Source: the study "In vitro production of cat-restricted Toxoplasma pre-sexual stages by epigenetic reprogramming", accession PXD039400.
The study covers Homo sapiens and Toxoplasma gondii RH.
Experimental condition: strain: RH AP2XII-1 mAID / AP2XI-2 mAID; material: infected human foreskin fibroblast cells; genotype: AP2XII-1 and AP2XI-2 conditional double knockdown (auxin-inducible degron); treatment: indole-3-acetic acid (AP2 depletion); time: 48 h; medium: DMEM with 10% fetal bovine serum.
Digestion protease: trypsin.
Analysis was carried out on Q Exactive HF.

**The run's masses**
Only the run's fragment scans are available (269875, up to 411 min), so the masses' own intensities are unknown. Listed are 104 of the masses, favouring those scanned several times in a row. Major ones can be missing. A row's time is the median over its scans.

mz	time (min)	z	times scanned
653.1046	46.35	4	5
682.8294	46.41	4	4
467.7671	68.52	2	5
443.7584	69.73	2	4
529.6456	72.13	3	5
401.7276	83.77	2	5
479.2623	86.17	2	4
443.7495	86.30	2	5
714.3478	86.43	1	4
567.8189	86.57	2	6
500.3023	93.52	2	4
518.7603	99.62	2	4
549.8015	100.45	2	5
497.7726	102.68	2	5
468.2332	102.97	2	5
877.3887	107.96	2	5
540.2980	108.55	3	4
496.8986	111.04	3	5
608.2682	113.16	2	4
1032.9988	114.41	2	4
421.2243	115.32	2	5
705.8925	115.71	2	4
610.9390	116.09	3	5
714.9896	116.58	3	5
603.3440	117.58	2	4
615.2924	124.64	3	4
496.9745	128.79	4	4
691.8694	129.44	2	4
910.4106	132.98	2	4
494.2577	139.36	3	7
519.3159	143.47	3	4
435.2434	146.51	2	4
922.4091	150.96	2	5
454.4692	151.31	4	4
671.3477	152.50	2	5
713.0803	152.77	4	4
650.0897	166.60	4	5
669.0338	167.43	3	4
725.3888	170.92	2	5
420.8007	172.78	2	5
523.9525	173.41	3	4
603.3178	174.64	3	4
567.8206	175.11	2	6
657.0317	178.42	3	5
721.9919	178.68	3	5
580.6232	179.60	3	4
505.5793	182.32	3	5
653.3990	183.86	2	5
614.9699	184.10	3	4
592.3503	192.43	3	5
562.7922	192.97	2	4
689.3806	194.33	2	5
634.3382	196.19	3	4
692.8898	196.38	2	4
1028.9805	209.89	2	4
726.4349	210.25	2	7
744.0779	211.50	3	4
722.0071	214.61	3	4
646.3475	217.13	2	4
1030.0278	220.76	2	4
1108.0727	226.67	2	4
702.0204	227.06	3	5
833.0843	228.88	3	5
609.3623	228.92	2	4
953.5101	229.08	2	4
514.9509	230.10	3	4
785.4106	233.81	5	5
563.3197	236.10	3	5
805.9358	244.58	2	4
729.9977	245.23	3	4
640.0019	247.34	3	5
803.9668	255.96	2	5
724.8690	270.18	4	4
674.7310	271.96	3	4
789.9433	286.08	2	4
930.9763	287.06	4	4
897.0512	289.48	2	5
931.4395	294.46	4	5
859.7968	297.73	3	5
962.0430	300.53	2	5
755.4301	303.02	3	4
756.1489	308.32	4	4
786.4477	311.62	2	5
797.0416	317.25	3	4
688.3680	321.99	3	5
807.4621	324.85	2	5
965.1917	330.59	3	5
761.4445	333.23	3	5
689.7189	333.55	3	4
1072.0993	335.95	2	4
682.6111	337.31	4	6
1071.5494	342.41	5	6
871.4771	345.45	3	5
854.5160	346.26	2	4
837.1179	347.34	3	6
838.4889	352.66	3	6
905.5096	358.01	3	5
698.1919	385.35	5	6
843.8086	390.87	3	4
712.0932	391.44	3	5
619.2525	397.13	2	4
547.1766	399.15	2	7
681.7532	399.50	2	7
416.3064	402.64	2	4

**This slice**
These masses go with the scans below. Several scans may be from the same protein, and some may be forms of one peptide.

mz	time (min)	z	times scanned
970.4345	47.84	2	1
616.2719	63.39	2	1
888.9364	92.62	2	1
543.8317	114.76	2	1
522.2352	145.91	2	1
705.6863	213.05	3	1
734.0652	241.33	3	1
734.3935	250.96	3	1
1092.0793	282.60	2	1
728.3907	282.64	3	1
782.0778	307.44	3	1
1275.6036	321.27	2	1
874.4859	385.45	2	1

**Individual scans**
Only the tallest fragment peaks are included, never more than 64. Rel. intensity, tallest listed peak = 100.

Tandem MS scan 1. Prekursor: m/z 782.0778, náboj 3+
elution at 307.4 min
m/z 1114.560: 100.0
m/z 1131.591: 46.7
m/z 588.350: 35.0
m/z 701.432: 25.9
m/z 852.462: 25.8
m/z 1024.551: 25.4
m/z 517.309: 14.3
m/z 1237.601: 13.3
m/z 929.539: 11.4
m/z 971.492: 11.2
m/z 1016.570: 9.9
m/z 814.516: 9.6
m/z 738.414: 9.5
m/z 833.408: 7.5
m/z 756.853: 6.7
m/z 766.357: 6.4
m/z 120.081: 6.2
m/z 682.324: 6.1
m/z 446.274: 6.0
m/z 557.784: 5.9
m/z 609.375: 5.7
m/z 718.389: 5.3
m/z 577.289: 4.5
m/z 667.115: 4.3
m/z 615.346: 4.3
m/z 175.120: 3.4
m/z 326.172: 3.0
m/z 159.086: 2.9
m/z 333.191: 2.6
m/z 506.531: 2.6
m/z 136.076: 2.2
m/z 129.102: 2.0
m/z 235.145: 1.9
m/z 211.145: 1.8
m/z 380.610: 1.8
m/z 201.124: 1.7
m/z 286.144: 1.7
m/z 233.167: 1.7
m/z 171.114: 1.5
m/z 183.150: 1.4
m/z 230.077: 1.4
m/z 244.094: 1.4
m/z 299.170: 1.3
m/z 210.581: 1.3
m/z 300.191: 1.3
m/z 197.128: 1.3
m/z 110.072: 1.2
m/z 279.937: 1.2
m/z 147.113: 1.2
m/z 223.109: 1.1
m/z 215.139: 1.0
Assigned peaks: y1 (175.120); y3 (333.191); y4 (446.274); y5 (517.309); y6 (588.350); y7 (701.432); y8 (814.516); y9 (929.539); y10 (1016.570); y11 (1131.591); b5 (609.375); b6 (738.414); b7 (852.462); b9 (1114.560); b9++ (557.784); b13-H2O++ (756.853); internal EN (244.094); Imm-F (120.081)
Possible sequences: {"RPELLENFDVDSDLLAAIASR": "secure"}
From: Uncharacterized protein (BN1205_034850, V4ZEH0, Toxoplasma gondii)

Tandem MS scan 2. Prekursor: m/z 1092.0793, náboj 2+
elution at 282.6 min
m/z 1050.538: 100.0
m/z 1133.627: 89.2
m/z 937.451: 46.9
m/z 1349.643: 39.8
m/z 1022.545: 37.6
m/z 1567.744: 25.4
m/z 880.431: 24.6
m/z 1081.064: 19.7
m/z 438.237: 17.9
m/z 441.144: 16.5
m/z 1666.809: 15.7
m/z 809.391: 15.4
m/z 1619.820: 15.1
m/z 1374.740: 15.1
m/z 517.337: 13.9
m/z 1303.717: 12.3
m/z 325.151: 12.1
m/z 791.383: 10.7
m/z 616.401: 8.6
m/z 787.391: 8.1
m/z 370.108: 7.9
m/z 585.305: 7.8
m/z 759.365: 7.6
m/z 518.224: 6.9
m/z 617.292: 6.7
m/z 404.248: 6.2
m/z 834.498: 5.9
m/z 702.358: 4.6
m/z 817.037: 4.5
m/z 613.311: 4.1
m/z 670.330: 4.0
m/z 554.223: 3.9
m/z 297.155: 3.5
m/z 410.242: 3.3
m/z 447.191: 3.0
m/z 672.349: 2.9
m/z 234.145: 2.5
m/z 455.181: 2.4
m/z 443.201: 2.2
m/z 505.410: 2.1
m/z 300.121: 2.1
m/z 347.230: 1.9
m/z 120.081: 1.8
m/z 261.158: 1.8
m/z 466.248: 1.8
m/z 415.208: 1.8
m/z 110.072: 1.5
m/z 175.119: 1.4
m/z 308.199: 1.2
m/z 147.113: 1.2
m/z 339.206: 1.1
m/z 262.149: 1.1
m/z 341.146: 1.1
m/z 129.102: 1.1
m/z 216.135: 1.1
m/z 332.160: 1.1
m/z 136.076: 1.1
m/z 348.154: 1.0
Assigned peaks: y1 (147.113); y2 (234.145); y3 (347.230); y4 (404.248); y5 (517.337); y6 (616.401); y8 (834.498); y11 (1133.627); y13 (1303.717); y14 (1374.740); b4 (325.151); b5 (438.237); b6 (585.305); b7 (672.349); b8 (809.391); b9 (880.431); b10 (937.451); b11 (1050.538); b14 (1349.643); b16 (1567.744); b17 (1666.809); y1-H2O (129.102); y2-H2O (216.135); b8-H2O (791.383); a4 (297.155); a5 (410.242); a11 (1022.545); internal IF (261.158); internal PSD (300.121); internal FSHA (443.201); internal PSDF (447.191); internal PSDFA (518.224); internal PSDFAV (617.292); Imm-H (110.072); Imm-F (120.081)
Possible sequences: {"AN(-nh3)GVIFSHAGIPSDFAVLGLSK": "favoured"}
From: Ser/Thr phosphatase family protein (BN1205_058110, B9PX19, Toxoplasma gondii), if the peptide is right

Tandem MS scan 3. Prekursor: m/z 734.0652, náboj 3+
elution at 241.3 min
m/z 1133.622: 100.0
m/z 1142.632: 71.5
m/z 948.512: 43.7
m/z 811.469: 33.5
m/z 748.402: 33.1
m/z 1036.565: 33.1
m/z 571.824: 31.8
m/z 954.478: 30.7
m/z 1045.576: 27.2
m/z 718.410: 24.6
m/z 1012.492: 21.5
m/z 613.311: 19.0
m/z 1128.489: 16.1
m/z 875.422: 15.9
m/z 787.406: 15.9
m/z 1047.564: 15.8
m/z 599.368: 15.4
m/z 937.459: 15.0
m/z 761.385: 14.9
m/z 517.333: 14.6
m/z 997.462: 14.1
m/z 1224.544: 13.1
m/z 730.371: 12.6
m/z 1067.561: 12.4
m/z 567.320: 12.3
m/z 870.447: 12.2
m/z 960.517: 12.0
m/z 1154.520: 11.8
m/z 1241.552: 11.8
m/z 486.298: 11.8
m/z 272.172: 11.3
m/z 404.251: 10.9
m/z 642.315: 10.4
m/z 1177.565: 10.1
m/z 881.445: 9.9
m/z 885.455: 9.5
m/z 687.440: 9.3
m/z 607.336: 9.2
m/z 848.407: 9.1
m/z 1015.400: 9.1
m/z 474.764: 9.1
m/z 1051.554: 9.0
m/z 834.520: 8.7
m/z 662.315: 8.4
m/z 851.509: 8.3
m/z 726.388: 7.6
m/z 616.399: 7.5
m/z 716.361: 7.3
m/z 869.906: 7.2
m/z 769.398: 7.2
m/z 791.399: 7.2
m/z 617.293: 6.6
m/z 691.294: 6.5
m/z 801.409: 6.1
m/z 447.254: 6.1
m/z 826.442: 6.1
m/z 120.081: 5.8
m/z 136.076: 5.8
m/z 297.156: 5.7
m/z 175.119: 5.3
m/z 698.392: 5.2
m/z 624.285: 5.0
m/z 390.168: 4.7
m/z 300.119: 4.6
Assigned peaks: y4 (404.251); y5 (517.333); y6 (616.399); y7 (687.440); y8 (834.520); y10 (1036.565); y11 (1133.622); y11++ (567.320); b10 (954.478); b11 (1067.561); y6-NH3 (599.368); b10-NH3 (937.459); internal PSD (300.119); internal PSDFAV (617.293); Imm-F (120.081)
Possible sequences: {"ANGVIFSHAGIPSDFAVLGLSK": "probable"}
From: Ser/Thr phosphatase family protein (BN1205_058110, B9PX19, Toxoplasma gondii)

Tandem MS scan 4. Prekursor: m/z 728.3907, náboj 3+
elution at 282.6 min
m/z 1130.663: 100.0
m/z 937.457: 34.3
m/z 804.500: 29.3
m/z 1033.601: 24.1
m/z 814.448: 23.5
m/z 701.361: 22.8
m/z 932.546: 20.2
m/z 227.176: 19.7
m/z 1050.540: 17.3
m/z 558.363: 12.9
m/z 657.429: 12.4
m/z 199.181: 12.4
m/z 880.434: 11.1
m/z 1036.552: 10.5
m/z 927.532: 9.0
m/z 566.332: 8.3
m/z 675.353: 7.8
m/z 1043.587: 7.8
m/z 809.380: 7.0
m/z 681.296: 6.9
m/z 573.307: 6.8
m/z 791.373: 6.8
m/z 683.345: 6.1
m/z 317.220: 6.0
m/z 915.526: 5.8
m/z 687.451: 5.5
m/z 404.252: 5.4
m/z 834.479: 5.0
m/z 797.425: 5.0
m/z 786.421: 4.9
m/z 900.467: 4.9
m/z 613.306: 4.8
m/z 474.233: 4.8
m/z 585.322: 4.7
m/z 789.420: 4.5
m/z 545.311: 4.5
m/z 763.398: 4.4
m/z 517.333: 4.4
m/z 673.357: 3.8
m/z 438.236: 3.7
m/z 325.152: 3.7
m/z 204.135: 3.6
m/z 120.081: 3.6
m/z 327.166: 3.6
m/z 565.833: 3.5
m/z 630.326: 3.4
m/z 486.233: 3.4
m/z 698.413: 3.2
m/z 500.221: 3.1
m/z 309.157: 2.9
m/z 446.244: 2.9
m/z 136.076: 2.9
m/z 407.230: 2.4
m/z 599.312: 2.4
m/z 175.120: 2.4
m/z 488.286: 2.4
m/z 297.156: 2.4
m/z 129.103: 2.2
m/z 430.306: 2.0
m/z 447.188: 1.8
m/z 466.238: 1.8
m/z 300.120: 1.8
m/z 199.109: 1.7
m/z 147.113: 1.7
Relative to scan 3, this peptide measures about 17.02 Da lighter. Shared peaks include that scan's y4 and y5. Shifted by that mass: that scan's b10 to 937.457, b11 to 1050.540.
Assigned peaks: y1 (147.113); y4 (404.252); y5 (517.333); b4 (325.152); b5 (438.236); b9 (880.434); b10 (937.457); b11 (1050.540); y1-H2O (129.103); a4 (297.156); internal PSD (300.120); internal PSDF (447.188); Imm-F (120.081)
Possible sequences: {"AN(-nh3)GVIFSHAGIPSDFAVLGLSK": "favoured"}
From: Ser/Thr phosphatase family protein (BN1205_058110, B9PX19, Toxoplasma gondii), if the peptide is right

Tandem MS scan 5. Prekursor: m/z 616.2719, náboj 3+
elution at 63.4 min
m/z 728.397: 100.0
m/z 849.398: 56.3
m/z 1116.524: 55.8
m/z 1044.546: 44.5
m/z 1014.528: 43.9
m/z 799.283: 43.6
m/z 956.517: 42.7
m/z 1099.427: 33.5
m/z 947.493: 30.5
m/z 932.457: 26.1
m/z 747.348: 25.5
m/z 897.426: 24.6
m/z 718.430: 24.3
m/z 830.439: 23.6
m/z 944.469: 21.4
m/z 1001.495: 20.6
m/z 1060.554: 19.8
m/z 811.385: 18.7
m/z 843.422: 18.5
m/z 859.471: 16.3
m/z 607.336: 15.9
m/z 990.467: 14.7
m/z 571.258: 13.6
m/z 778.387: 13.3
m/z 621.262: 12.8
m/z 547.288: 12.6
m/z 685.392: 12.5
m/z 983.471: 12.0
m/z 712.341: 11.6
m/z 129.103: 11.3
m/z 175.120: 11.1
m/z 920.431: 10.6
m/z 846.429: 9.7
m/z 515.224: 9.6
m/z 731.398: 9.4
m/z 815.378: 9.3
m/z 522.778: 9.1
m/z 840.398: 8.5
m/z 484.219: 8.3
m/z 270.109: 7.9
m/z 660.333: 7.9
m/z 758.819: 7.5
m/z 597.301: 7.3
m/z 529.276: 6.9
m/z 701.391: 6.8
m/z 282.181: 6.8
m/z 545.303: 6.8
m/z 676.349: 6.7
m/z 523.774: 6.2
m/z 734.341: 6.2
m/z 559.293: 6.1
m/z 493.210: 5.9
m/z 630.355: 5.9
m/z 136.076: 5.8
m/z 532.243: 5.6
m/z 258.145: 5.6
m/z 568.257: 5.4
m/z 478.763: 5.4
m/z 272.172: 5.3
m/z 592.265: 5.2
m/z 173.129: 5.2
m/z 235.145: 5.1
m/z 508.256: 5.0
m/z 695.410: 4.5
Assigned peaks: none
Possible sequences: no peptide assigned

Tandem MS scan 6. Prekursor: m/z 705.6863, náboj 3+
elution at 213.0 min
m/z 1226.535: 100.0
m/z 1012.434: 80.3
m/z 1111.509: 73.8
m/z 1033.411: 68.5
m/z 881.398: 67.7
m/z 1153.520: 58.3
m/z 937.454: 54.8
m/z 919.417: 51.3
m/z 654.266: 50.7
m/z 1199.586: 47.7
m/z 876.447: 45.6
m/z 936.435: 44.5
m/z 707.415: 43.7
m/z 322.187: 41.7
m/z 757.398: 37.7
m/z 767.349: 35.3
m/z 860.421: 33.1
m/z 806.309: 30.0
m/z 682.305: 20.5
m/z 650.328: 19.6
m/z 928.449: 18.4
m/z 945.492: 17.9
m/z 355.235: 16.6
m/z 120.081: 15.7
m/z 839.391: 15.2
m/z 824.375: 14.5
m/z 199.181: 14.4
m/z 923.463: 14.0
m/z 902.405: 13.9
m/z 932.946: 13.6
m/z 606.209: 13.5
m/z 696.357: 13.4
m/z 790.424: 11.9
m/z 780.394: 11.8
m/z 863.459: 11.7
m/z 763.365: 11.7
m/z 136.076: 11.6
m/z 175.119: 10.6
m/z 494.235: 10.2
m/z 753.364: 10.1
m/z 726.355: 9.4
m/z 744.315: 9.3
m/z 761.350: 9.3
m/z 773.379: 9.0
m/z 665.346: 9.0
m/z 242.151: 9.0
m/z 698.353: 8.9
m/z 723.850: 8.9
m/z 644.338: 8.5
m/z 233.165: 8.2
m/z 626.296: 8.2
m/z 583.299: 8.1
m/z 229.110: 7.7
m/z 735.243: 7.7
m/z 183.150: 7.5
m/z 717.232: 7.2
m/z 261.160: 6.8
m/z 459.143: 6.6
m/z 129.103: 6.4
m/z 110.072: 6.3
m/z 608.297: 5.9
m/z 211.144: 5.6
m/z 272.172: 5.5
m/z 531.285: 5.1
Assigned peaks: y1 (175.119); y2 (322.187); y4 (494.235); y5 (654.266); y6 (767.349); y7 (881.398); y8 (1012.434); y9 (1111.509); y10 (1226.535); y11++ (682.305); y14++ (824.375); b3 (355.235); y16-NH3++ (936.435); a2 (199.181); internal IQ (242.151); Imm-H (110.072); Imm-F (120.081)
Possible sequences: {"IIQLLGNHDVMNIC(cam)GDFR": "secure"}
From: Ser/Thr phosphatase family protein (BN1205_058110, B9PX19, Toxoplasma gondii)

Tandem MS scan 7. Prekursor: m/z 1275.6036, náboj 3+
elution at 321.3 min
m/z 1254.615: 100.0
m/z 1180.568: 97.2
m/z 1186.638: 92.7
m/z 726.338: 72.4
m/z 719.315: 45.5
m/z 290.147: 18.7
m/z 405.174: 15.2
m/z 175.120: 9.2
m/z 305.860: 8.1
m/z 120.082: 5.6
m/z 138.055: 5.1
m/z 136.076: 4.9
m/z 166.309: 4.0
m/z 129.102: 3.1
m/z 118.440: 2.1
Assigned peaks: y1 (175.120); y2 (290.147); y3 (405.174); y6 (719.315); b8 (726.338); b12 (1180.568)
Possible sequences: {"AAAQPTDAPQTQPSTDASGLGVESIGAALQAAEGWADDR at M+1": "outside chance", "AAAQPTDAPQTQPSTDASGLGVESIGAALQ(deam)AAEGWADDR": "outside chance"}
A deamidated peptide is hard to tell from a heavier isotope of the unmodified one.
From: Uncharacterized protein (BN1205_034850, V4ZEH0, Toxoplasma gondii), if the peptide is right

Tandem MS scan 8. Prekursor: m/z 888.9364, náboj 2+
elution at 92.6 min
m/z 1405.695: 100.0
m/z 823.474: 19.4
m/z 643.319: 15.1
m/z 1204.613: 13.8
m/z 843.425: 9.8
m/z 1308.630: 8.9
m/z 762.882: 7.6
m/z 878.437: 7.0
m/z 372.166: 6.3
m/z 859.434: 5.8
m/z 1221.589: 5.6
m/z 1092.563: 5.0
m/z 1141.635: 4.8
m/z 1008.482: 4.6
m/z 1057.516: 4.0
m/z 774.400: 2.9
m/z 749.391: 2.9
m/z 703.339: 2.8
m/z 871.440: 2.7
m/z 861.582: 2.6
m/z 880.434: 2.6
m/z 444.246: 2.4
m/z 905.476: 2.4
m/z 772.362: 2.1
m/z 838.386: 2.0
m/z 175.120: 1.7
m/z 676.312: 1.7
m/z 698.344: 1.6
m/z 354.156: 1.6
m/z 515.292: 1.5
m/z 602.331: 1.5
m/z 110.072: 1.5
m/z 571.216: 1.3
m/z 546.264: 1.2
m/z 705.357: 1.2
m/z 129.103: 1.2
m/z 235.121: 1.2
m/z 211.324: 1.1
Assigned peaks: y1 (175.120); y6 (602.331); y7 (749.391); y8 (878.437); y10 (1092.563); y11 (1221.589); y12 (1308.630); y13 (1405.695); y13++ (703.339); b3 (372.166); y14-H2O++ (762.882); b3-H2O (354.156); p-NH3++ (880.434); internal HP (235.121); Imm-H (110.072)
Possible sequences: {"YAHPSETIEFGGALER": "secure"}
From: Ser/Thr phosphatase family protein (BN1205_058110, B9PX19, Toxoplasma gondii)

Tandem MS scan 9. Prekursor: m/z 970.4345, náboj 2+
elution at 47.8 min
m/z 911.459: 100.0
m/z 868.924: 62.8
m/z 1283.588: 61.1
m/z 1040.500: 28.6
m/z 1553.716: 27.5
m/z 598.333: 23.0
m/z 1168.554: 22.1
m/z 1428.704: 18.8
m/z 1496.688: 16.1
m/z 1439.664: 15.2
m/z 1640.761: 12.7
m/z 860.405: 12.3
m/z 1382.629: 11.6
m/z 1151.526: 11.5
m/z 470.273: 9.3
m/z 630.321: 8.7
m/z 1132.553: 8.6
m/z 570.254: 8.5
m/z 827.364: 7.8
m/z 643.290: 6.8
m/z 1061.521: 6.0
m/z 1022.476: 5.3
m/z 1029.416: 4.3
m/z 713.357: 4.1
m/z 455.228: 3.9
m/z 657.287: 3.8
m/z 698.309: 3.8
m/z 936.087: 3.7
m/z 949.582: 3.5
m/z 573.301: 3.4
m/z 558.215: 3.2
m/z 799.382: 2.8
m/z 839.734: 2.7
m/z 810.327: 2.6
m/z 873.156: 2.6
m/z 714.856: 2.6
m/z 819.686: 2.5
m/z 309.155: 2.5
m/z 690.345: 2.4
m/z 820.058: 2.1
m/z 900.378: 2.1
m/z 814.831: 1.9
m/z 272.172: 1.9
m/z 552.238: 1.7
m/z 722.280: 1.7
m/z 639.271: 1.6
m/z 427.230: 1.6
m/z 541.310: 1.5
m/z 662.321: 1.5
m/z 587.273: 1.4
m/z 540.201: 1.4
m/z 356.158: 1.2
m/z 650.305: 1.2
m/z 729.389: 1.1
Assigned peaks: y2 (272.172); y4 (470.273); y5 (541.310); y6 (598.333); y7 (713.357); y9 (911.459); y10 (1040.500); y11 (1168.554); y12 (1283.588); y14 (1439.664); y15 (1496.688); y16 (1553.716); y17 (1640.761); b7 (558.215); b8 (657.287); b10 (900.378); b11 (1029.416); y10-H2O (1022.476); y11-NH3 (1151.526); y18-H2O++ (860.405); b7-H2O (540.201); b8-H2O (639.271); internal PSGGG (356.158); internal PSGGGV (455.228)
Possible sequences: {"SDPSGGGVDQEPTDGAPTPR": "secure"}
From: Uncharacterized protein (BN1205_034850, V4ZEH0, Toxoplasma gondii)

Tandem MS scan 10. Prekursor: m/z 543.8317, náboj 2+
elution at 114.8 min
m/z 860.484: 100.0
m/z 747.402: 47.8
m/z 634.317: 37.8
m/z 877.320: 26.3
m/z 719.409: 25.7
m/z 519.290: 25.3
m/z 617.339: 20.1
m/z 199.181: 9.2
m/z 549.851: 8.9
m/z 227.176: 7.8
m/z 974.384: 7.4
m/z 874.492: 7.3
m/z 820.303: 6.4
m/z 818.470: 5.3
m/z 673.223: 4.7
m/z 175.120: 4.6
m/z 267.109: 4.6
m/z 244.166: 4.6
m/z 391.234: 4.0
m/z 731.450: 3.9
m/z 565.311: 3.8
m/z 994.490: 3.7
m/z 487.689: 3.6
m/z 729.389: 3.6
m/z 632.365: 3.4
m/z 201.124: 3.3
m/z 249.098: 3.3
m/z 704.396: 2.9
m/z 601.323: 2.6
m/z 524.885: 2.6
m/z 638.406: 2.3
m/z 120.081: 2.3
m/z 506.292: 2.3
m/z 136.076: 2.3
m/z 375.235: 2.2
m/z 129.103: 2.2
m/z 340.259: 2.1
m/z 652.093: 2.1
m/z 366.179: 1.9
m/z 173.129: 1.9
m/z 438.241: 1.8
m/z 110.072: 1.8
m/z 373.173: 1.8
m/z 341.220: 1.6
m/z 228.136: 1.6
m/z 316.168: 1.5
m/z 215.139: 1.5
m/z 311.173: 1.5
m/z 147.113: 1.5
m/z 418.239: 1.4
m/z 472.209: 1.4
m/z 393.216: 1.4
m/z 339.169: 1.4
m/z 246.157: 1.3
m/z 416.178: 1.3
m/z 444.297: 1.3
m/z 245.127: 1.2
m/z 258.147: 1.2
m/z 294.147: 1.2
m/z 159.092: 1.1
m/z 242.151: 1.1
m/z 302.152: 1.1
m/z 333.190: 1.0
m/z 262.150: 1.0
Assigned peaks: y1 (175.120); y2 (262.150); y4 (418.239); y5 (519.290); y6 (634.317); y7 (747.402); y8 (860.484); b2 (227.176); b3 (340.259); y2-NH3 (245.127); y7-H2O (729.389); a2 (199.181); internal TGV (258.147); internal DTGV (373.173)
Possible sequences: {"LLLIDTGVSR": "secure"}
From: Ser/Thr phosphatase family protein (BN1205_058110, B9PX19, Toxoplasma gondii)

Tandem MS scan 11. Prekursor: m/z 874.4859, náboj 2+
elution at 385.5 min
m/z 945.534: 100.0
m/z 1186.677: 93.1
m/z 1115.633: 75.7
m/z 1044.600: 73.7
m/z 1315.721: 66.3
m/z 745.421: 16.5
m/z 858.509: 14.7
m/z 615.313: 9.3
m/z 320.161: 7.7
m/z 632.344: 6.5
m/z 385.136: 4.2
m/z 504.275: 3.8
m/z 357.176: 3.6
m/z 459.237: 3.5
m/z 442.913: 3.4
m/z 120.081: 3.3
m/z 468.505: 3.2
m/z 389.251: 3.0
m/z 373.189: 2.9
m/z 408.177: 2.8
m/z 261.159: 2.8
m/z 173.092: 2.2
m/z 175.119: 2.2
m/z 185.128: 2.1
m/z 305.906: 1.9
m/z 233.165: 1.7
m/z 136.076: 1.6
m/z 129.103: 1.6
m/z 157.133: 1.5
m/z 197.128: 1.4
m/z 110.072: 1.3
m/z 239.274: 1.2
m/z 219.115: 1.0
Assigned peaks: y1 (175.119); y3 (389.251); y4 (504.275); y5 (632.344); y6 (745.421); y7 (858.509); y8 (945.534); y9 (1044.600); y10 (1115.633); y11 (1186.677); y12 (1315.721); b2 (173.092); b3 (320.161); b6-H2O (615.313); internal AF (219.115); internal FL-CO (233.165); internal FL (261.159); internal IQD (357.176); Imm-F (120.081)
Possible sequences: {"TAFLEAAVSIIQDTLR": "secure"}
From: Uncharacterized protein (BN1205_034850, V4ZEH0, Toxoplasma gondii)

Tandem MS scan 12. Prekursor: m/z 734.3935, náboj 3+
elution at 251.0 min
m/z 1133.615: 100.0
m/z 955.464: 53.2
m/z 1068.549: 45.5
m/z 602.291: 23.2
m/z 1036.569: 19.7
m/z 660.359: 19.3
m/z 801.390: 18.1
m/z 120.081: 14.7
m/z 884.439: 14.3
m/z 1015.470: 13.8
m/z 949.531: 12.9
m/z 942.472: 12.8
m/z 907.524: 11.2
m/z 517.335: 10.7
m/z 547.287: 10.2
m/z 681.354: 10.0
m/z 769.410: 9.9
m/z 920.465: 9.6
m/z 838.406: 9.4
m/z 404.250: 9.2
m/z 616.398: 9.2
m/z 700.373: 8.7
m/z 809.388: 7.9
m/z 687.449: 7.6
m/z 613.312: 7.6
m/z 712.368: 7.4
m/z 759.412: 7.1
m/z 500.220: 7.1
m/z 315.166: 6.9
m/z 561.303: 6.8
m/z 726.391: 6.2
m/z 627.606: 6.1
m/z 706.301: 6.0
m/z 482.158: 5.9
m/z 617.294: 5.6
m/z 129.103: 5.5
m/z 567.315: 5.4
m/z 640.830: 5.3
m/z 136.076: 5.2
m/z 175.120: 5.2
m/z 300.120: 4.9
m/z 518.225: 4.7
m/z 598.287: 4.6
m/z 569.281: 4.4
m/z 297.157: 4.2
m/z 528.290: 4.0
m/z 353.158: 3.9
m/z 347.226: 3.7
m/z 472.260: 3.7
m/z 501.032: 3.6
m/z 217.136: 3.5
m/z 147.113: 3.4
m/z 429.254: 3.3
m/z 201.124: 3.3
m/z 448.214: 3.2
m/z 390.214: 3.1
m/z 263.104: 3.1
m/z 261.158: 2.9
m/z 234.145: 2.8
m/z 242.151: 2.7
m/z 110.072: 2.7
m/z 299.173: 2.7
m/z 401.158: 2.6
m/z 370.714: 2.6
Relative to scan 3, the neutral mass is about 0.98 Da heavier. The peaks in common include that scan's y4, y5, y6, y10, y11 and y11++. Moved by the same mass: scan 3's b10 to 955.464, b11 to 1068.549.
Assigned peaks: y1 (147.113); y2 (234.145); y3 (347.226); y4 (404.250); y5 (517.335); y6 (616.398); y9 (949.531); y10 (1036.569); y11 (1133.615); y11++ (567.315); b10 (955.464); b11 (1068.549); y1-H2O (129.103); b8-H2O (809.388); internal LS (201.124); internal AGI (242.151); internal IF (261.158); internal DF (263.104); internal PSD (300.120); internal SHAG (353.158); internal PSDFA (518.225); internal PSDFAV (617.294); Imm-H (110.072); Imm-F (120.081)
Possible sequences: {"AN(deam)GVIFSHAGIPSDFAVLGLSK": "probable"}
From: Ser/Thr phosphatase family protein (BN1205_058110, B9PX19, Toxoplasma gondii)

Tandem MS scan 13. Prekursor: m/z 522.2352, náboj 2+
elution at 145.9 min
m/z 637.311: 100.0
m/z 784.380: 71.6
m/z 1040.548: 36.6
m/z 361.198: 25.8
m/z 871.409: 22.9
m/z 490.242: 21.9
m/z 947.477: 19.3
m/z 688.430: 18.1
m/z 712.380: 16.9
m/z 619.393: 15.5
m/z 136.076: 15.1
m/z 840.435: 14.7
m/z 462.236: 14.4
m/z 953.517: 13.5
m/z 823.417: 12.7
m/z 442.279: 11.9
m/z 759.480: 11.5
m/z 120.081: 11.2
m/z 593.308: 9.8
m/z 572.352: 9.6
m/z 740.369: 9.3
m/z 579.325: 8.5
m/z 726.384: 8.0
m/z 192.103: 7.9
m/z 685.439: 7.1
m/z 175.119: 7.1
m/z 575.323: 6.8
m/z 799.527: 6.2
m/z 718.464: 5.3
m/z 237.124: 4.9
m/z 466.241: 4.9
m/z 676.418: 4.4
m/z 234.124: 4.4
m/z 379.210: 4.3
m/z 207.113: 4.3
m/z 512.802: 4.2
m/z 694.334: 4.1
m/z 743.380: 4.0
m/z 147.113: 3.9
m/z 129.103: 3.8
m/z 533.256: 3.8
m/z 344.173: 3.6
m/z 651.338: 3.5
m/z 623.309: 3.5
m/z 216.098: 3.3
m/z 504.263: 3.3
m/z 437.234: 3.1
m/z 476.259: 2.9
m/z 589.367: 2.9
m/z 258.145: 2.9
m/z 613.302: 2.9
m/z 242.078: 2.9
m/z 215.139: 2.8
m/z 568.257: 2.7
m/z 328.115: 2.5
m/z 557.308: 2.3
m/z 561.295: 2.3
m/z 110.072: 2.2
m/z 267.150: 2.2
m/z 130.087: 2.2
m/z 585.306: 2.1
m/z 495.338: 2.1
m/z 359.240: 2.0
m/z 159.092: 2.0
Assigned peaks: y1 (175.119); y2 (361.198); y3 (490.242); y4 (637.311); y5 (784.380); y6 (871.409); y2-NH3 (344.173); b3-H2O (242.078); Imm-F (120.081); Imm-W (159.092)
Possible sequences: {"DGSFFEWR": "secure"}
From: Ser/Thr phosphatase family protein (BN1205_058110, B9PX19, Toxoplasma gondii)
Another precursor seems to contribute: YTNFSLQHIWEK, charge 3, m/z 522.60; its peaks: y1 (147.113); y3 (462.236); y4 (575.323); y5 (712.380); y6 (840.435); y7 (953.517); y8 (1040.548)

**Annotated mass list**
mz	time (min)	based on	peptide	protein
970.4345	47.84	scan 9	SDPSGGGVDQEPTDGAPTPR	Uncharacterized protein (V4ZEH0)
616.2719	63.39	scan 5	unlabelled	-
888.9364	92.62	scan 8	YAHPSETIEFGGALER	Ser/Thr phosphatase family protein (B9PX19)
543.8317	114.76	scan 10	LLLIDTGVSR	Ser/Thr phosphatase family protein (B9PX19)
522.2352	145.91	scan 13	DGSFFEWR	Ser/Thr phosphatase family protein (B9PX19)
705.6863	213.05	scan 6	IIQLLGNHDVMNIC(cam)GDFR	Ser/Thr phosphatase family protein (B9PX19)
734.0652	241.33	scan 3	ANGVIFSHAGIPSDFAVLGLSK	Ser/Thr phosphatase family protein (B9PX19)
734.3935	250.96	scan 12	AN(deam)GVIFSHAGIPSDFAVLGLSK	Ser/Thr phosphatase family protein (B9PX19)
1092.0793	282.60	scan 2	AN(-nh3)GVIFSHAGIPSDFAVLGLSK (uncertain)	Ser/Thr phosphatase family protein (B9PX19), if the peptide is right
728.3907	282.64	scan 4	AN(-nh3)GVIFSHAGIPSDFAVLGLSK (uncertain)	Ser/Thr phosphatase family protein (B9PX19), if the peptide is right
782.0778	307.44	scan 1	RPELLENFDVDSDLLAAIASR	Uncharacterized protein (V4ZEH0)
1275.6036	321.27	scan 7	AAAQPTDAPQTQPSTDASGLGVESIGAALQAAEGWADDR at M+1 (only a guess)	Uncharacterized protein (V4ZEH0), if the peptide is right
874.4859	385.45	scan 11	TAFLEAAVSIIQDTLR	Uncharacterized protein (V4ZEH0)

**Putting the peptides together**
- Scans 1, 9 and 11: 3 peptides of Uncharacterized protein (BN1205_034850, V4ZEH0, Toxoplasma gondii). These scans cover residues 462-477, 519-539 and 557-576 of its 1545 residues. Scan 7 may belong here too.
- Scans 3, 6, 8, 10, 12 and 13: 5 peptides of Ser/Thr phosphatase family protein (BN1205_058110, B9PX19, Toxoplasma gondii). These scans cover residues 167-200, 223-244, 334-343 and 356-363 of its 420 residues. Scans 2 and 4 may belong here too.